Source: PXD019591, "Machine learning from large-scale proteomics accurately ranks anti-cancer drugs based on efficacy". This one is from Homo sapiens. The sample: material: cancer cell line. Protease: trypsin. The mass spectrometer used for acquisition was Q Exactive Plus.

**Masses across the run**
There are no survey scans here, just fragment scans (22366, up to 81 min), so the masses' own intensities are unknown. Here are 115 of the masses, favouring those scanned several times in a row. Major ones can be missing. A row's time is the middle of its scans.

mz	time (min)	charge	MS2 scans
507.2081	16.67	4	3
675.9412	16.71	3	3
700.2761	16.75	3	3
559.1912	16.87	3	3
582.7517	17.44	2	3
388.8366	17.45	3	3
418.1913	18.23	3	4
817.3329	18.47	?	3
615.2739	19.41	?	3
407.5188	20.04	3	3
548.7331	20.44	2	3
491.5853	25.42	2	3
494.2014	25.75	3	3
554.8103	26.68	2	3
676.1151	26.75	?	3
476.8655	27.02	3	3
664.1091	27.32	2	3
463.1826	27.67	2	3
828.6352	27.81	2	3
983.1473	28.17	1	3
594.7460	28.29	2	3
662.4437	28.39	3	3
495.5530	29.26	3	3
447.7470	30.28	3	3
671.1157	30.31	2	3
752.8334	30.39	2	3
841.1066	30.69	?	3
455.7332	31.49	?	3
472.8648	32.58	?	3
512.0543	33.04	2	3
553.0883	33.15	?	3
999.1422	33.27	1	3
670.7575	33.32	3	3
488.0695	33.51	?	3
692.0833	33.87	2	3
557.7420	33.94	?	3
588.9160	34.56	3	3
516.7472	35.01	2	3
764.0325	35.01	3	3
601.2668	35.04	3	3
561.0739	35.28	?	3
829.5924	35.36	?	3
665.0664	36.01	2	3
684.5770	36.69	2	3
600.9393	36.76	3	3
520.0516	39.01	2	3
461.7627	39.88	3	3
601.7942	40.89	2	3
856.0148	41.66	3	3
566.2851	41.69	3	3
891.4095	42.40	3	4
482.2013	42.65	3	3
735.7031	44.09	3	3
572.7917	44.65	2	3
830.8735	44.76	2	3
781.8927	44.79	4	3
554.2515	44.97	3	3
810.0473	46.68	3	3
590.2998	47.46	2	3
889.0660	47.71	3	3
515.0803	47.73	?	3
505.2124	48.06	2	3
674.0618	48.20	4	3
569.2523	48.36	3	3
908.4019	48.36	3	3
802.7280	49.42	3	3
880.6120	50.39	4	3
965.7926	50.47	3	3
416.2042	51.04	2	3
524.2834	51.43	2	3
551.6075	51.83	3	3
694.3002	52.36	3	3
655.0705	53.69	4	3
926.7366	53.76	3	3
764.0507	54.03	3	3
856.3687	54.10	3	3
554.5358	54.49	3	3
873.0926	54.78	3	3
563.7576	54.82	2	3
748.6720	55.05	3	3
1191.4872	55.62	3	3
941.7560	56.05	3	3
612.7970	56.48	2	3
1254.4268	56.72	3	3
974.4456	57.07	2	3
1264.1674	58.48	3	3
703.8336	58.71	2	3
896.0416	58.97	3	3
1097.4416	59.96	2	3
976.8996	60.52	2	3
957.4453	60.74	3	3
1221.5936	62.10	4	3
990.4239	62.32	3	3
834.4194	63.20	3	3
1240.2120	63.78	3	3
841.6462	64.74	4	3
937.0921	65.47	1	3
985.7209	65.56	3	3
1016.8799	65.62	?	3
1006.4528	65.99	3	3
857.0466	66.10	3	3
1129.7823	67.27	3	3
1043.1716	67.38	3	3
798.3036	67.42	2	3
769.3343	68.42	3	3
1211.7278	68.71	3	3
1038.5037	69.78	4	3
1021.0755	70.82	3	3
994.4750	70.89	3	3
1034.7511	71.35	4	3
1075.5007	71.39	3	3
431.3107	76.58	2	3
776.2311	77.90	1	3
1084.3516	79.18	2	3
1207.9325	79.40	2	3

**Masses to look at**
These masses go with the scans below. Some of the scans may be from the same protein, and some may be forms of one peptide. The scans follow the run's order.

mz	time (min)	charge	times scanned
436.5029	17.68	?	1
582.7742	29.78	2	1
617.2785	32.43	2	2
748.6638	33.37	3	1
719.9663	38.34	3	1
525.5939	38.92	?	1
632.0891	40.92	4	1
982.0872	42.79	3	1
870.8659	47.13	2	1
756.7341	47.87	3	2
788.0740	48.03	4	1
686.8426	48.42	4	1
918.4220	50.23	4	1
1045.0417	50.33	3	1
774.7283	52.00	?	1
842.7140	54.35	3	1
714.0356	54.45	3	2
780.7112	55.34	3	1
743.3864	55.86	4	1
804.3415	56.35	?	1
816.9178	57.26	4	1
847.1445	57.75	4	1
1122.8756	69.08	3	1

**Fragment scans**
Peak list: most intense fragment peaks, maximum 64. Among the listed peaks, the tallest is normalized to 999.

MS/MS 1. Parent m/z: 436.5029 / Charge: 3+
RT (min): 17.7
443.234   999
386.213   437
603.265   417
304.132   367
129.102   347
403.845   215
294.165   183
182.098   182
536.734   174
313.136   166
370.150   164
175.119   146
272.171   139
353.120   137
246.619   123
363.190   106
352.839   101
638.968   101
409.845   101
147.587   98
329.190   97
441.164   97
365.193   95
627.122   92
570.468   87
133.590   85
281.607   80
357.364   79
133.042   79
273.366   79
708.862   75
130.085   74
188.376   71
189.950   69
Candidate: HRS[+79.9663]EDC[+57.0215]GGGPR
Estimated probability: 0.99
Ions assigned: immonium C(cam) at 133.042, b2²⁺ at 147.587, y1 at 175.119, b3-H3PO4²⁺ at 182.098, b4-H3PO4²⁺ at 246.619, y2 at 272.171, b2 at 294.165, b5-H3PO4²⁺ at 304.132, y3 at 329.190, b5²⁺ at 353.120, b3-H3PO4 at 363.190, y4 at 386.213, prec-H3PO4³⁺ at 403.845, b8-H3PO4²⁺ at 441.164, y5 at 443.234, y10-H3PO4²⁺ at 536.734, y6 at 603.265

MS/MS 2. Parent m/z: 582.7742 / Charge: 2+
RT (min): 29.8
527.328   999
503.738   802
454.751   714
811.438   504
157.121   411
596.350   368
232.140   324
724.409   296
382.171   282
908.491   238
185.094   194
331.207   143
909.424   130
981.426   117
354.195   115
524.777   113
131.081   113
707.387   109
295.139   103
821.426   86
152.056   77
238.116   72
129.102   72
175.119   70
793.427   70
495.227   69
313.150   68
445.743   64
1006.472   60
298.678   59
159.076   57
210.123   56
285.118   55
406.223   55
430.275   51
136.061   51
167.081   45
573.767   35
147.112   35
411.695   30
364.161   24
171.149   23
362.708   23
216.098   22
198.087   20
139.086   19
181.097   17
Candidate: GTPSQS[+79.9663]PVVGR
Estimated probability: 0.99
Ions assigned: a2 at 131.081, b2 at 159.076, y1 at 175.119, internal SQ-H2O at 198.087, internal SQ at 216.098, y2 at 232.140, b3-H2O at 238.116, internal PSQ-H2O at 295.139, y6-H3PO4²⁺ at 298.678, internal PSQ at 313.150, y3 at 331.207, y7-H3PO4²⁺ at 362.708, y8-H3PO4²⁺ at 406.223, y7²⁺ at 411.695, y4 at 430.275, y9-H3PO4²⁺ at 454.751, y9-NH3²⁺ at 495.227, y9²⁺ at 503.738, y5 at 527.328, prec-H2O²⁺ at 573.767, y6-H3PO4 at 596.350, y7-H3PO4 at 724.409, y8-H3PO4 at 811.438, y9-H3PO4 at 908.491, y8 at 909.424, y9 at 1006.472

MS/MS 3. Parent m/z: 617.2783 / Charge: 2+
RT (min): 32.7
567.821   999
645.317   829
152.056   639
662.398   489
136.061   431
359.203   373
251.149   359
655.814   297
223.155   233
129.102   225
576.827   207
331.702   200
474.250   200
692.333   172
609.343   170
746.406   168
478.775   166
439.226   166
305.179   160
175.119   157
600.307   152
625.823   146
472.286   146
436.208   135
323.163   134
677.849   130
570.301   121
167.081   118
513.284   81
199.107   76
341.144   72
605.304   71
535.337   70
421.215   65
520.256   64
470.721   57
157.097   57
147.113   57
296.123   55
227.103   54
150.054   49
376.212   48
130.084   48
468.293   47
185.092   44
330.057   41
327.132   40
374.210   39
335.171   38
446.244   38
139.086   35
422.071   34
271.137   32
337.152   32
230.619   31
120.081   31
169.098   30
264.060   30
Candidate: unassigned

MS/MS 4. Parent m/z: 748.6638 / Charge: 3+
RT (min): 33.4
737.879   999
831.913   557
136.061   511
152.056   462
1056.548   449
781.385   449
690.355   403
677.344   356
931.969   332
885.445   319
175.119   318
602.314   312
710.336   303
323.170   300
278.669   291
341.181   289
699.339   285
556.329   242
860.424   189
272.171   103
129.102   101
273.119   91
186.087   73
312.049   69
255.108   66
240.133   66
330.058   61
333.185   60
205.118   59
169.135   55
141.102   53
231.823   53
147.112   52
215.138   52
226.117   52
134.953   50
Candidate: no reliable match

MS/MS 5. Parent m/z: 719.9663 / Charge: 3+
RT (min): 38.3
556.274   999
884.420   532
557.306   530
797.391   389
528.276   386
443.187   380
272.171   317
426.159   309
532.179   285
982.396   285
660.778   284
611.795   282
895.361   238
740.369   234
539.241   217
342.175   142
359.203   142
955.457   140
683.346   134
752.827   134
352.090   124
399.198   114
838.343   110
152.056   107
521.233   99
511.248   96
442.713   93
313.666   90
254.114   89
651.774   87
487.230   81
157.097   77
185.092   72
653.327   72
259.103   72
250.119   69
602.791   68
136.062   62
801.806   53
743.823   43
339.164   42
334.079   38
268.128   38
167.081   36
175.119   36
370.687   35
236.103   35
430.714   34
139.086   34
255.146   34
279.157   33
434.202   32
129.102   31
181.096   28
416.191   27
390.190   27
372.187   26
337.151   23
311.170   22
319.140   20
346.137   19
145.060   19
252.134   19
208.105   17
Candidate: unassigned

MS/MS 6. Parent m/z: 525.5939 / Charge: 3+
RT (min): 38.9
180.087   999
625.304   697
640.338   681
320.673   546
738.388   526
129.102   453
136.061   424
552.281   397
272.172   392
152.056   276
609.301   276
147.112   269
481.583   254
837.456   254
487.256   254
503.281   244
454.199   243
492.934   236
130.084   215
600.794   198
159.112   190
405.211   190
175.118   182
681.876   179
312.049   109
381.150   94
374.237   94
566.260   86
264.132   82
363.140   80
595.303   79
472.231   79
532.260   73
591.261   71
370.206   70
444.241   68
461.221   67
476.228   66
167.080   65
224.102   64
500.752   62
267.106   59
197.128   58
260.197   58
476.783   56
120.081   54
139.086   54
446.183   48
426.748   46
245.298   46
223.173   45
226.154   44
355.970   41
Candidate: NGS[+79.9663]RLDIVHENLK
Estimated probability: 0.99
Ions assigned: y1-H2O at 129.102, y1-NH3 at 130.084, y1 at 147.112, y2 at 260.197, internal HE at 267.106, y5²⁺ at 320.673, internal HEN-H2O at 363.140, y6²⁺ at 370.206, y3 at 374.237, internal HEN at 381.150, y7²⁺ at 426.748, prec-H3PO4³⁺ at 492.934, y4 at 503.281, b10-H3PO4²⁺ at 552.281, b11-H3PO4²⁺ at 609.301, b6-H3PO4 at 625.304, y5 at 640.338, y12-H3PO4²⁺ at 681.876, b7-H3PO4 at 738.388, b8-H3PO4 at 837.456

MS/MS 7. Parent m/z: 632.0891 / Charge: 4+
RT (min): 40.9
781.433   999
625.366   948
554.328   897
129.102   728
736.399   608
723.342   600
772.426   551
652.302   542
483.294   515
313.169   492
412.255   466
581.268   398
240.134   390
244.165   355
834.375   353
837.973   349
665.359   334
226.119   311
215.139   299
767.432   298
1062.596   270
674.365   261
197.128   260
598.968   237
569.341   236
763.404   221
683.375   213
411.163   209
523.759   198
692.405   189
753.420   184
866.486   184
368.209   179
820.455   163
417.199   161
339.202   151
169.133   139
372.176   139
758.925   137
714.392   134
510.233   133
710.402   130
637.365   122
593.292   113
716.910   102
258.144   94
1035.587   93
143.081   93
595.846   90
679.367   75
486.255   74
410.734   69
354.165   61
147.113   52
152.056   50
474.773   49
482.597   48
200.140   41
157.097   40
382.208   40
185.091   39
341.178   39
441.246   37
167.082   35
Candidate: ELEKPIQSKPQSPVIQAAAVS[+79.9663]PK
Estimated probability: 0.99
Ions assigned: y1-H2O at 129.102, internal AA at 143.081, y1 at 147.113, y3-H3PO4²⁺ at 157.097, internal SP-H2O at 167.082, internal PV-CO at 169.133, internal SP at 185.091, internal PV at 197.128, a2 at 215.139, internal PQ at 226.119, internal EK-H2O at 240.134, y2 at 244.165, internal EK at 258.144, internal PIQ at 339.202, b3-H2O at 354.165, b3 at 372.176, b7-H2O²⁺ at 410.734, y3 at 411.163, y4-H3PO4 at 412.255, y8-H2O²⁺ at 417.199, internal QSKP at 441.246, y5-H3PO4 at 483.294, y4 at 510.233, y6-H3PO4 at 554.328, y5 at 581.268, y7-H3PO4 at 625.366, y6 at 652.302, b12-H2O²⁺ at 674.365, b12²⁺ at 683.375, b6 at 710.402, y7 at 723.342, y8-H3PO4 at 753.420, b14-H2O²⁺ at 772.426, b14²⁺ at 781.433, b7-H2O at 820.455, y8-NH3 at 834.375, b15²⁺ at 837.973, b9-H2O at 1035.587

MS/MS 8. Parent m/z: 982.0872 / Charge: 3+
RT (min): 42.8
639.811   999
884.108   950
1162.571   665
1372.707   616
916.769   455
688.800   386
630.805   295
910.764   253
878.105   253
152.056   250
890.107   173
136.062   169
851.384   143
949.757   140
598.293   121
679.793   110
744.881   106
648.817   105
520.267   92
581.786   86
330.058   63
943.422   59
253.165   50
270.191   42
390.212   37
Candidate: LREQGTES[+79.9663]RS[+79.9663]ST[+79.9663]PLPTISSSAENTR
Estimated probability: 0.30
Competing matches: LREQGTES[+79.9663]RSS[+79.9663]T[+79.9663]PLPTISSSAENTR (confidence 0.15); LREQGT[+79.9663]ESRS[+79.9663]ST[+79.9663]PLPTISSSAENTR (confidence 0.15); LREQGTES[+79.9663]RS[+79.9663]S[+79.9663]TPLPTISSSAENTR (confidence 0.10)
Same sequence; the site is what is uncertain.
Ions assigned (top candidate): b2-NH3 at 253.165, b2 at 270.191, y3 at 390.212, b9-H3PO4²⁺ at 520.267, y11²⁺ at 581.786, y8 at 851.384, y11 at 1162.571, y13 at 1372.707

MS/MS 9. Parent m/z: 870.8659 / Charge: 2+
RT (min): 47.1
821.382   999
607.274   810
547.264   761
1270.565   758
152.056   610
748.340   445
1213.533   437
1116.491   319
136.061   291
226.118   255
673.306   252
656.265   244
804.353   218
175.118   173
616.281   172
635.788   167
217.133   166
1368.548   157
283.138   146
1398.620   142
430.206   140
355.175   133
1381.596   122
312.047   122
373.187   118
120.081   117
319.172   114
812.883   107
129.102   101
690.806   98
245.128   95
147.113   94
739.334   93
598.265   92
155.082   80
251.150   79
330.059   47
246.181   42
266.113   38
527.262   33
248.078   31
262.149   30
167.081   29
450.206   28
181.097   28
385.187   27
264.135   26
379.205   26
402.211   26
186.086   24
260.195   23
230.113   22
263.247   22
Candidate: FPQGPPSQMGS[+79.9663]PMGSR
Estimated probability: 0.99
Ions assigned: immonium F at 120.081, internal GP at 155.082, y1 at 175.118, internal QG at 186.086, a2 at 217.133, internal PQ at 226.118, b2 at 245.128, y2 at 262.149, internal PQG at 283.138, y3 at 319.172, b3-H2O at 355.175, b3 at 373.187, a4 at 402.211, b4 at 430.206, y4 at 450.206, b5 at 527.262, y5 at 547.264, internal PPSQMG at 598.265, y12-H3PO4²⁺ at 607.274, y6-H3PO4 at 616.281, y13-H3PO4²⁺ at 635.788, y12²⁺ at 656.265, y7-H3PO4 at 673.306, y15-H3PO4²⁺ at 748.340, y8-H3PO4 at 804.353, b8-H2O at 821.382, y11-H3PO4 at 1116.491, y12-H3PO4 at 1213.533, y13-H3PO4 at 1270.565, y13 at 1368.548, b14-H3PO4 at 1381.596, y14-H3PO4 at 1398.620

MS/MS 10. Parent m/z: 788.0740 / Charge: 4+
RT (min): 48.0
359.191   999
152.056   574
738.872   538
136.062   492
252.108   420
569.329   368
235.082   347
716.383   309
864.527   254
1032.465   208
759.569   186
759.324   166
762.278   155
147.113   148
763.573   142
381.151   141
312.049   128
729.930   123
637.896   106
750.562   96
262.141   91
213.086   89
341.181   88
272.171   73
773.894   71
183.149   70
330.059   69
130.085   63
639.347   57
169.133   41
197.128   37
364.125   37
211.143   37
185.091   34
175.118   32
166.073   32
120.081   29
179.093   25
Candidate: NHETDGGS[+79.9663]AHGDDDDDGPHFEPVVPLPDK
Estimated probability: 0.55
Competing matches: NHET[+79.9663]DGGSAHGDDDDDGPHFEPVVPLPDK (confidence 0.35)
Same sequence; the site is what is uncertain.
Ions assigned (top candidate): immonium F at 120.081, y1-NH3 at 130.085, y1 at 147.113, internal PV-CO at 169.133, internal PL-CO at 183.149, internal PD-CO at 185.091, internal PV at 197.128, internal PL at 211.143, internal PD at 213.086, b2-NH3 at 235.082, b2 at 252.108, y2 at 262.141, y3-H2O at 341.181, y3 at 359.191, b3-NH3 at 364.125, b3 at 381.151, y5 at 569.329, y11²⁺ at 639.347, y13²⁺ at 716.383, prec-H3PO4⁴⁺ at 763.573, y14²⁺ at 773.894, y8 at 864.527, y19²⁺ at 1032.465

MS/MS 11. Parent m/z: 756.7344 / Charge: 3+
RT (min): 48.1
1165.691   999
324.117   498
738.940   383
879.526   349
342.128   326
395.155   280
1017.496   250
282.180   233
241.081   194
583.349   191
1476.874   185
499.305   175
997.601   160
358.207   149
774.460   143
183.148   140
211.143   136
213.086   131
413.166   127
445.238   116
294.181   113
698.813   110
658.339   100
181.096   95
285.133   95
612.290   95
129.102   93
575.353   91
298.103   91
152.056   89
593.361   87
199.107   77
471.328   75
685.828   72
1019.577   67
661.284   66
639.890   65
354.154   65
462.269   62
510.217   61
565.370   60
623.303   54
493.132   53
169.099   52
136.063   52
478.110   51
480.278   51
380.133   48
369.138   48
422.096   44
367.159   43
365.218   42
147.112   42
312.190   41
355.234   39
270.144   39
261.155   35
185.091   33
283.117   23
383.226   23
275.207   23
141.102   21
Candidate: [+42.0106]-S[+79.9663]ETAPLAPTIPAPAEKTPVKK
Estimated probability: 0.95
Ions assigned: y1-H2O at 129.102, y1 at 147.112, internal PT-H2O at 181.096, internal PL-CO at 183.148, internal PT at 199.107, internal PL at 211.143, b2-H3PO4 at 241.081, internal TAP at 270.144, y2 at 275.207, internal APL at 282.180, internal PTI-H2O at 294.181, internal PTI at 312.190, b3-H3PO4 at 342.128, internal TAPL at 383.226, b4-H3PO4 at 413.166, b3-H2O at 422.096, y4 at 471.328, internal PLAPT at 480.278, b4-H2O at 493.132, y9²⁺ at 499.305, b5-H3PO4 at 510.217, y11²⁺ at 583.349, internal PLAPTI at 593.361, b6-H3PO4 at 623.303, y12²⁺ at 639.890, y14²⁺ at 738.940, y15²⁺ at 774.460, y17²⁺ at 879.526, y9 at 997.601, y11 at 1165.691, y14 at 1476.874

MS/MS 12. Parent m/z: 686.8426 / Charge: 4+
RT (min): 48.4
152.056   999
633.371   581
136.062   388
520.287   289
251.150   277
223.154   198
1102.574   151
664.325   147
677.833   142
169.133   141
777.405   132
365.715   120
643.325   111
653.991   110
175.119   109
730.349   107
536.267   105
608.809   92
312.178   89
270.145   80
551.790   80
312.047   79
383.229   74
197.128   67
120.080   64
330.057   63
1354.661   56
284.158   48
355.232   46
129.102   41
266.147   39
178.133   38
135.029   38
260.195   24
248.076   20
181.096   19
Candidate: HIPTALPVSGTLSSS[+79.9663]NPDLLQSHHR
Estimated probability: 0.60
Competing matches: HIPTALPVSGTLS[+79.9663]SSNPDLLQSHHR (confidence 0.20); HIPTALPVSGTLSS[+79.9663]SNPDLLQSHHR (confidence 0.15)
Same sequence; the site is what is uncertain.
Ions assigned (top candidate): internal PV-CO at 169.133, y1 at 175.119, internal PV at 197.128, a2 at 223.154, b2 at 251.150, internal PVS-H2O at 266.147, internal PTA at 270.145, internal PVS at 284.158, y2 at 312.178, internal LLQ at 355.232, b7²⁺ at 365.715, internal IPTA at 383.229, b5 at 520.287, y4 at 536.267, y9²⁺ at 551.790, y10²⁺ at 608.809, b6 at 633.371, y11-H3PO4²⁺ at 643.325, y5 at 664.325, y13-H3PO4²⁺ at 730.349, y6 at 777.405, y9 at 1102.574

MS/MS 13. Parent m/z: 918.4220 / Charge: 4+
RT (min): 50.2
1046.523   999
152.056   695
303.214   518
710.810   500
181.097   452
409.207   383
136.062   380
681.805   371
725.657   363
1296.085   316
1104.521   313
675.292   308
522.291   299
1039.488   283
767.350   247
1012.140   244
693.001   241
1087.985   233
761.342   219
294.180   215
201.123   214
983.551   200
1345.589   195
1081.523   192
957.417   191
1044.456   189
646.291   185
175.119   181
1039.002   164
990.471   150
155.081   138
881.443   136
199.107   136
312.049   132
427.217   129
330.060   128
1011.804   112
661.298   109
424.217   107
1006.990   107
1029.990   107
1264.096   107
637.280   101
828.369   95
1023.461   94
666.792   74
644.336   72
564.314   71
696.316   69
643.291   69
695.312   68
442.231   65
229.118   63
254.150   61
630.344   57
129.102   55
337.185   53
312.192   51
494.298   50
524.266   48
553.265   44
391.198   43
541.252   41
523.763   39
Candidate: DLPTIPGVTSPSSDEPPM[+15.9949]EASQSHLRNS[+79.9663]PEDKR
Estimated probability: 0.50
Competing matches: DLPTIPGVTSPSSDEPPM[+15.9949]EAS[+79.9663]QSHLRNSPEDKR (confidence 0.20); DLPTIPGVTSPSSDEPPM[+15.9949]EASQS[+79.9663]HLRNSPEDKR (confidence 0.20)
Same sequence; the site is what is uncertain.
Ions assigned (top candidate): y1 at 175.119, a2 at 201.123, b2 at 229.118, internal PGV at 254.150, internal LPT-H2O at 294.180, y2 at 303.214, internal LPT at 312.192, b4-H2O at 409.207, b4 at 427.217, internal PGVTS at 442.231, b5-H2O at 522.291, y5 at 644.336, y18³⁺ at 725.657, y17-H3PO4²⁺ at 990.471, y18-H3PO4²⁺ at 1039.002, y28³⁺ at 1044.456, y18²⁺ at 1087.985, y23²⁺ at 1345.589

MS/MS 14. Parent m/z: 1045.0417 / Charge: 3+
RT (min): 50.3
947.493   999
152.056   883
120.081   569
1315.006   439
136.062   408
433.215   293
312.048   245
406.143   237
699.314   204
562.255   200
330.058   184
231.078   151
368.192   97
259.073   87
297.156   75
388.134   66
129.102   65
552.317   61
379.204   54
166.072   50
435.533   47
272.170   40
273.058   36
Candidate: unassigned

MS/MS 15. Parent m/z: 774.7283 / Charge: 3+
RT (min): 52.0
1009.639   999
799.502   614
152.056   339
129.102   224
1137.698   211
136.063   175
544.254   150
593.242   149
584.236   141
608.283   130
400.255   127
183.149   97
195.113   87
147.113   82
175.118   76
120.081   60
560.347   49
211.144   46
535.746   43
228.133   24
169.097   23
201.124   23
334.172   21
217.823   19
Candidate: SRSES[+79.9663]DSEKVQPLPISTIIR
Estimated probability: 0.20
Competing matches: SRSESDS[+79.9663]EKVQPLPISTIIR (confidence 0.15); S[+79.9663]RSESDSEKVQPLPISTIIR (confidence 0.15); SRS[+79.9663]ESDSEKVQPLPISTIIR (confidence 0.15)
Same sequence; the site is what is uncertain.
Ions assigned (top candidate): y1 at 175.118, internal PL-CO at 183.149, internal IS at 201.124, internal PL at 211.144, internal VQ at 228.133, y7²⁺ at 400.255, b10-H3PO4²⁺ at 544.254, y10-H2O²⁺ at 560.347, b10-H2O²⁺ at 584.236, b10²⁺ at 593.242, b11-H3PO4²⁺ at 608.283, y7 at 799.502, y9 at 1009.639, y10 at 1137.698

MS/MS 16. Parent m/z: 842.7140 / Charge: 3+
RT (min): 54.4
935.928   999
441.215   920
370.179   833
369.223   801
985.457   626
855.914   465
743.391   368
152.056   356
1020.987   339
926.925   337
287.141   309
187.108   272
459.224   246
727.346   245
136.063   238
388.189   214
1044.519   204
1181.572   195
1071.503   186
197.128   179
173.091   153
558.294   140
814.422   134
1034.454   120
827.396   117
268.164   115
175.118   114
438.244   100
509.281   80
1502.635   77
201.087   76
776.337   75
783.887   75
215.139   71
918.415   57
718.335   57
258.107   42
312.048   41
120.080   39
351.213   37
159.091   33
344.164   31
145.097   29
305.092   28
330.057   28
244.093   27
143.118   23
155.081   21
Candidate: [+42.0106]-MLTAVC[+57.0215]GSLGSQHTEAPHAS[+79.9663]PPR
Estimated probability: 0.99
Ions assigned: internal TA-CO at 145.097, internal TA-H2O at 155.081, internal TA at 173.091, y1 at 175.118, internal LT-H2O at 197.128, internal EA at 201.087, internal LT at 215.139, b2 at 287.141, internal C[+57.0215]GS at 305.092, y3-H2O at 351.213, y3 at 369.223, b3-H2O at 370.179, b3 at 388.189, y4-H3PO4 at 438.244, b4-H2O at 441.215, b4 at 459.224, y5-H3PO4 at 509.281, b5 at 558.294, y14-H3PO4²⁺ at 727.346, y7-H3PO4 at 743.391, y14²⁺ at 776.337, y15-H3PO4²⁺ at 783.887, y8-H3PO4 at 814.422, y17-H3PO4²⁺ at 855.914, y18-H3PO4²⁺ at 935.928, y19-H3PO4²⁺ at 985.457, y20-H3PO4²⁺ at 1020.987, y19²⁺ at 1034.454, y10-H3PO4 at 1044.519, y21-H3PO4²⁺ at 1071.503, y11-H3PO4 at 1181.572

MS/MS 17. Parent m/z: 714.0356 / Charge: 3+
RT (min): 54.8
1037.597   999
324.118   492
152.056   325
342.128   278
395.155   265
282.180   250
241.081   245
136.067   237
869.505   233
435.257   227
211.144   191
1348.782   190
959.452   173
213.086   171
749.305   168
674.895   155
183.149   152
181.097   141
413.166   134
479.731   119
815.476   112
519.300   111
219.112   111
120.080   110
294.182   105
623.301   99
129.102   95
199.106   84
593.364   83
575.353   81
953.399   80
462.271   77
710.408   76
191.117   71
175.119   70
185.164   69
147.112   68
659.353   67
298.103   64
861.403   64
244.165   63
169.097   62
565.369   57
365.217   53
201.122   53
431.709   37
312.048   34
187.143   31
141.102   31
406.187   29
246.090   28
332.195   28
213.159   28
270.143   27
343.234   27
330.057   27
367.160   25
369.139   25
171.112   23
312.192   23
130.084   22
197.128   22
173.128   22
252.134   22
Compared with scan 11, this peptide measures about 128.10 Da lighter. The peaks in common include that scan's y1. Shifted by that mass, divided by the ion's charge: scan 11's y4 to 343.234 (y3 here), y9 to 869.505 (y8 here), y9²⁺ to 435.257 (y8²⁺ here), y11 to 1037.597 (y10 here), y11²⁺ to 519.300 (y10²⁺ here).
Candidate: [+42.0106]-S[+79.9663]ETAPLAPTIPAPAEKTPVK
Estimated probability: 0.60
Competing matches: [+42.0106]-SET[+79.9663]APLAPTIPAPAEKTPVK (confidence 0.30)
Same sequence; the site is what is uncertain.
Ions assigned (top candidate): y1-H2O at 129.102, y1-NH3 at 130.084, y1 at 147.112, b2-H3PO4 at 241.081, internal TAP-H2O at 252.134, internal TAP at 270.143, internal APL at 282.180, internal PTI-H2O at 294.182, internal PTI at 312.192, b3-H3PO4 at 342.128, y3 at 343.234, b4-H3PO4 at 413.166, y8²⁺ at 435.257, y10²⁺ at 519.300, internal PLAPTI at 593.364, b6-H3PO4 at 623.301, y13²⁺ at 674.895, y14²⁺ at 710.408, y16²⁺ at 815.476, y8 at 869.505, y10 at 1037.597, y13 at 1348.782

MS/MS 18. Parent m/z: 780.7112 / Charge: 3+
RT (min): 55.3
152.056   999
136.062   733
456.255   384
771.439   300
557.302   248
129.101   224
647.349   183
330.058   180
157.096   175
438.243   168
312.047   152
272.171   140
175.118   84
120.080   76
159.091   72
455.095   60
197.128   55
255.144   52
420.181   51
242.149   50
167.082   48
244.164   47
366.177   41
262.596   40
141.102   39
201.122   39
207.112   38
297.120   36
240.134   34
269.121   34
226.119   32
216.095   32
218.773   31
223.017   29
Candidate: GVASSPAISFGQQS[+79.9663]TATLTPSPR
Estimated probability: 0.30
Competing matches: GVASS[+79.9663]PAISFGQQSTATLTPSPR (confidence 0.25); GVASSPAISFGQQST[+79.9663]ATLTPSPR (confidence 0.15); GVAS[+79.9663]SPAISFGQQSTATLTPSPR (confidence 0.10)
Same sequence; the site is what is uncertain.
Ions assigned (top candidate): immonium F at 120.080, a2 at 129.101, b2 at 157.096, y1 at 175.118, y2-NH3 at 255.144, y2 at 272.171, y4-H2O at 438.243, y4 at 456.255, y5 at 557.302, y7 at 771.439

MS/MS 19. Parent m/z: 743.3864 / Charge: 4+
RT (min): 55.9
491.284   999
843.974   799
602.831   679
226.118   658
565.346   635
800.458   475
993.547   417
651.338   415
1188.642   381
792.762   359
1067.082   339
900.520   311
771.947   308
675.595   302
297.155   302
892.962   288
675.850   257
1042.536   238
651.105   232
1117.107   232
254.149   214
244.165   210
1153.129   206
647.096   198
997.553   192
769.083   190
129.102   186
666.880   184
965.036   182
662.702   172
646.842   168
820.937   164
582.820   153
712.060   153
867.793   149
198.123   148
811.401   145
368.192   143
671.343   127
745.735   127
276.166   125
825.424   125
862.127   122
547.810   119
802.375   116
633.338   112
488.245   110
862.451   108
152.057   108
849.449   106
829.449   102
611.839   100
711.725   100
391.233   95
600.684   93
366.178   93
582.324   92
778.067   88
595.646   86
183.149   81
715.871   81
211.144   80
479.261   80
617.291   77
Candidate: ASLPQAATFGELSGPLKPGS[+79.9663]PYRPPVPR
Estimated probability: 0.99
Ions assigned: internal LP-CO at 183.149, internal PQ-CO at 198.123, internal LP at 211.144, internal PQ at 226.118, a3 at 244.165, b3-H2O at 254.149, internal PQA at 297.155, internal PQAA at 368.192, internal PPVP at 391.233, b5-H2O at 479.261, y8²⁺ at 491.284, y5 at 565.346, y16³⁺ at 595.646, y11-H3PO4²⁺ at 602.831, y17³⁺ at 633.338, y12-H3PO4²⁺ at 666.880, y25⁴⁺ at 675.595, y25⁴⁺ M+1 at 675.850, y12²⁺ at 715.871, y14-H3PO4²⁺ at 771.947, y21³⁺ at 778.067, y15-H3PO4²⁺ at 800.458, y14²⁺ at 820.937, y23³⁺ at 825.424, y16-H3PO4²⁺ at 843.974, y15²⁺ at 849.449, y16²⁺ at 892.962, y17-H3PO4²⁺ at 900.520, y18-H3PO4²⁺ at 965.036, y19-H3PO4²⁺ at 993.547, y19²⁺ at 1042.536, y20-H3PO4²⁺ at 1067.082, y22-H3PO4²⁺ at 1153.129, y23-H3PO4²⁺ at 1188.642

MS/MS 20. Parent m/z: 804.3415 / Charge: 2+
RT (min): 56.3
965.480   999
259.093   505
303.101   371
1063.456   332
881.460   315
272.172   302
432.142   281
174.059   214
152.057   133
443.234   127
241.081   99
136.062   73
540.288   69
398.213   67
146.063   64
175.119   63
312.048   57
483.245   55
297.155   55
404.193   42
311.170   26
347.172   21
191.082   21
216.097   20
Candidate: [+42.0106]-MEEIPAQEAAGS[+79.9663]PR
Estimated probability: 0.99
Ions assigned: a1 at 146.063, b1 at 174.059, y1 at 175.119, internal EE-H2O at 241.081, internal EE at 259.093, y2 at 272.172, internal PAQ at 297.155, b2 at 303.101, y4-H3PO4 at 398.213, b3 at 432.142, y10-H3PO4²⁺ at 483.245, y6-H3PO4 at 540.288, y10-H3PO4 at 965.480, y10 at 1063.456

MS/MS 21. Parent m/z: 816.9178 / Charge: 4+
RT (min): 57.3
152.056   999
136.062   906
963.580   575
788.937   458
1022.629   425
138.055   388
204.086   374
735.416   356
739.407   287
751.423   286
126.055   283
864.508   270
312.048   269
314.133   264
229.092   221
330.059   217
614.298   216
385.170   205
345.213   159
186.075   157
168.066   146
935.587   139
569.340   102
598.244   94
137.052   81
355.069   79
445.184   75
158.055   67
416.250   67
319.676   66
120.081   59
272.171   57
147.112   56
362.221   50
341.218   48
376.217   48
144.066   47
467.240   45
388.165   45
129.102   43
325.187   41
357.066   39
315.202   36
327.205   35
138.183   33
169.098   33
Candidate: not identified

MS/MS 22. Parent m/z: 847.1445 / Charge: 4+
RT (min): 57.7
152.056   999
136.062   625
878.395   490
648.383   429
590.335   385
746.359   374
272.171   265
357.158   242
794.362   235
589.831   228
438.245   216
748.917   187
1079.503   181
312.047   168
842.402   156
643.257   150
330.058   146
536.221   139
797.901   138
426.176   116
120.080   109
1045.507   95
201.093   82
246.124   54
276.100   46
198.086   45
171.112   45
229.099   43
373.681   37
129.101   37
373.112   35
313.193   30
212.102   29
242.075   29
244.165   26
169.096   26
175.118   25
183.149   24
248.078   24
Candidate: LGGAEEERPGT[+79.9663]PELAPAPMQSAAVAEPLPS[+79.9663]PR
Estimated probability: 0.85
Ions assigned: internal AP at 169.096, b2 at 171.112, y1 at 175.118, internal PM at 229.099, y2 at 272.171, internal PMQ at 357.158, y6²⁺ at 373.681, y4-H3PO4 at 438.245, y4 at 536.221, y6-H3PO4 at 648.383, y6 at 746.359, b15²⁺ at 794.362, b8 at 842.402, b17²⁺ at 878.395, y9 at 1045.507, b11-H3PO4 at 1079.503

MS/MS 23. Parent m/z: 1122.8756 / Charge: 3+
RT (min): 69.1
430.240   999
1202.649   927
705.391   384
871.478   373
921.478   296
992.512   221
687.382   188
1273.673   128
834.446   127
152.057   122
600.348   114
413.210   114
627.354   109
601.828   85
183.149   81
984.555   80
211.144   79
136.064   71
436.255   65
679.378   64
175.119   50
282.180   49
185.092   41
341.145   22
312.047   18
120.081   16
Candidate: VSTS[+79.9663]PVGLPSIDPSGSSPSSSSAPLASFSGIPGTR
Estimated probability: 0.30
Competing matches: VSTSPVGLPSIDPSGSS[+79.9663]PSSSSAPLASFSGIPGTR (confidence 0.15); VS[+79.9663]TSPVGLPSIDPSGSSPSSSSAPLASFSGIPGTR (confidence 0.05); VSTSPVGLPS[+79.9663]IDPSGSSPSSSSAPLASFSGIPGTR (confidence 0.05)
Same sequence; the site is what is uncertain.
Ions assigned (top candidate): immonium F at 120.081, y1 at 175.119, internal LP-CO at 183.149, internal PS at 185.092, internal LP at 211.144, internal APL at 282.180, y4-NH3 at 413.210, y4 at 430.240, y6 at 600.348, y12²⁺ at 601.828, y7 at 687.382, y8 at 834.446, y9 at 921.478, y10 at 992.512, y12 at 1202.649, y13 at 1273.673

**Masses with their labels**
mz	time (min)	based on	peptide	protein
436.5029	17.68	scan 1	HRS[+79.9663]EDC[+57.0215]GGGPR	TCF20
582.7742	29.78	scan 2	GTPSQS[+79.9663]PVVGR	AGFG1
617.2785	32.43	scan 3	unassigned	-
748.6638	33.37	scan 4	unassigned	-
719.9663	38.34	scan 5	unassigned	-
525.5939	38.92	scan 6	NGS[+79.9663]RLDIVHENLK	CDK17
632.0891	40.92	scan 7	ELEKPIQSKPQSPVIQAAAVS[+79.9663]PK	ARFGEF2
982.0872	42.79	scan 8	LREQGTES[+79.9663]RS[+79.9663]ST[+79.9663]PLPTISSSAENTR (only a guess)	TMPO, if the peptide is right
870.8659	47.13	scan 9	FPQGPPSQMGS[+79.9663]PMGSR	PSPC1
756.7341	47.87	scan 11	[+42.0106]-S[+79.9663]ETAPLAPTIPAPAEKTPVKK	H1-3
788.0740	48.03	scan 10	NHETDGGS[+79.9663]AHGDDDDDGPHFEPVVPLPDK (site uncertain)	RANBP2
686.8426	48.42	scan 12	HIPTALPVSGTLSSS[+79.9663]NPDLLQSHHR (site uncertain)	RAPGEF2
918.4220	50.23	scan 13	DLPTIPGVTSPSSDEPPM[+15.9949]EASQSHLRNS[+79.9663]PEDKR (site uncertain)	EIF4EBP1
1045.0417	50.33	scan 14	unassigned	-
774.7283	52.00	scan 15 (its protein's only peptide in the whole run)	SRSES[+79.9663]DSEKVQPLPISTIIR (only a guess)	MSL2, if the peptide is right (rests on one peptide)
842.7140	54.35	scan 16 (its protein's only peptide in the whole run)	[+42.0106]-MLTAVC[+57.0215]GSLGSQHTEAPHAS[+79.9663]PPR	SP6 (rests on one peptide)
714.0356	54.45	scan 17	[+42.0106]-S[+79.9663]ETAPLAPTIPAPAEKTPVK (site uncertain)	H1-3
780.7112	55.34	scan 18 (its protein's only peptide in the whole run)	GVASSPAISFGQQS[+79.9663]TATLTPSPR (only a guess)	ROBO2, if the peptide is right (rests on one peptide)
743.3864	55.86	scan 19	ASLPQAATFGELSGPLKPGS[+79.9663]PYRPPVPR	GSE1
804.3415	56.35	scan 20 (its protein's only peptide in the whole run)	[+42.0106]-MEEIPAQEAAGS[+79.9663]PR	ZNF655 (rests on one peptide)
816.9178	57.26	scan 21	unassigned	-
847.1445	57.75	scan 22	LGGAEEERPGT[+79.9663]PELAPAPMQSAAVAEPLPS[+79.9663]PR	SHANK3
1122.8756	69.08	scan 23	VSTS[+79.9663]PVGLPSIDPSGSSPSSSSAPLASFSGIPGTR (only a guess)	ANKHD1 (or a close relative), if the peptide is right

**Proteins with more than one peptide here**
- Scans 11 and 17: 2 peptides of Histone H1.3 (H1-3, P16402). These scans cover residues 2-22 of its 221 residues.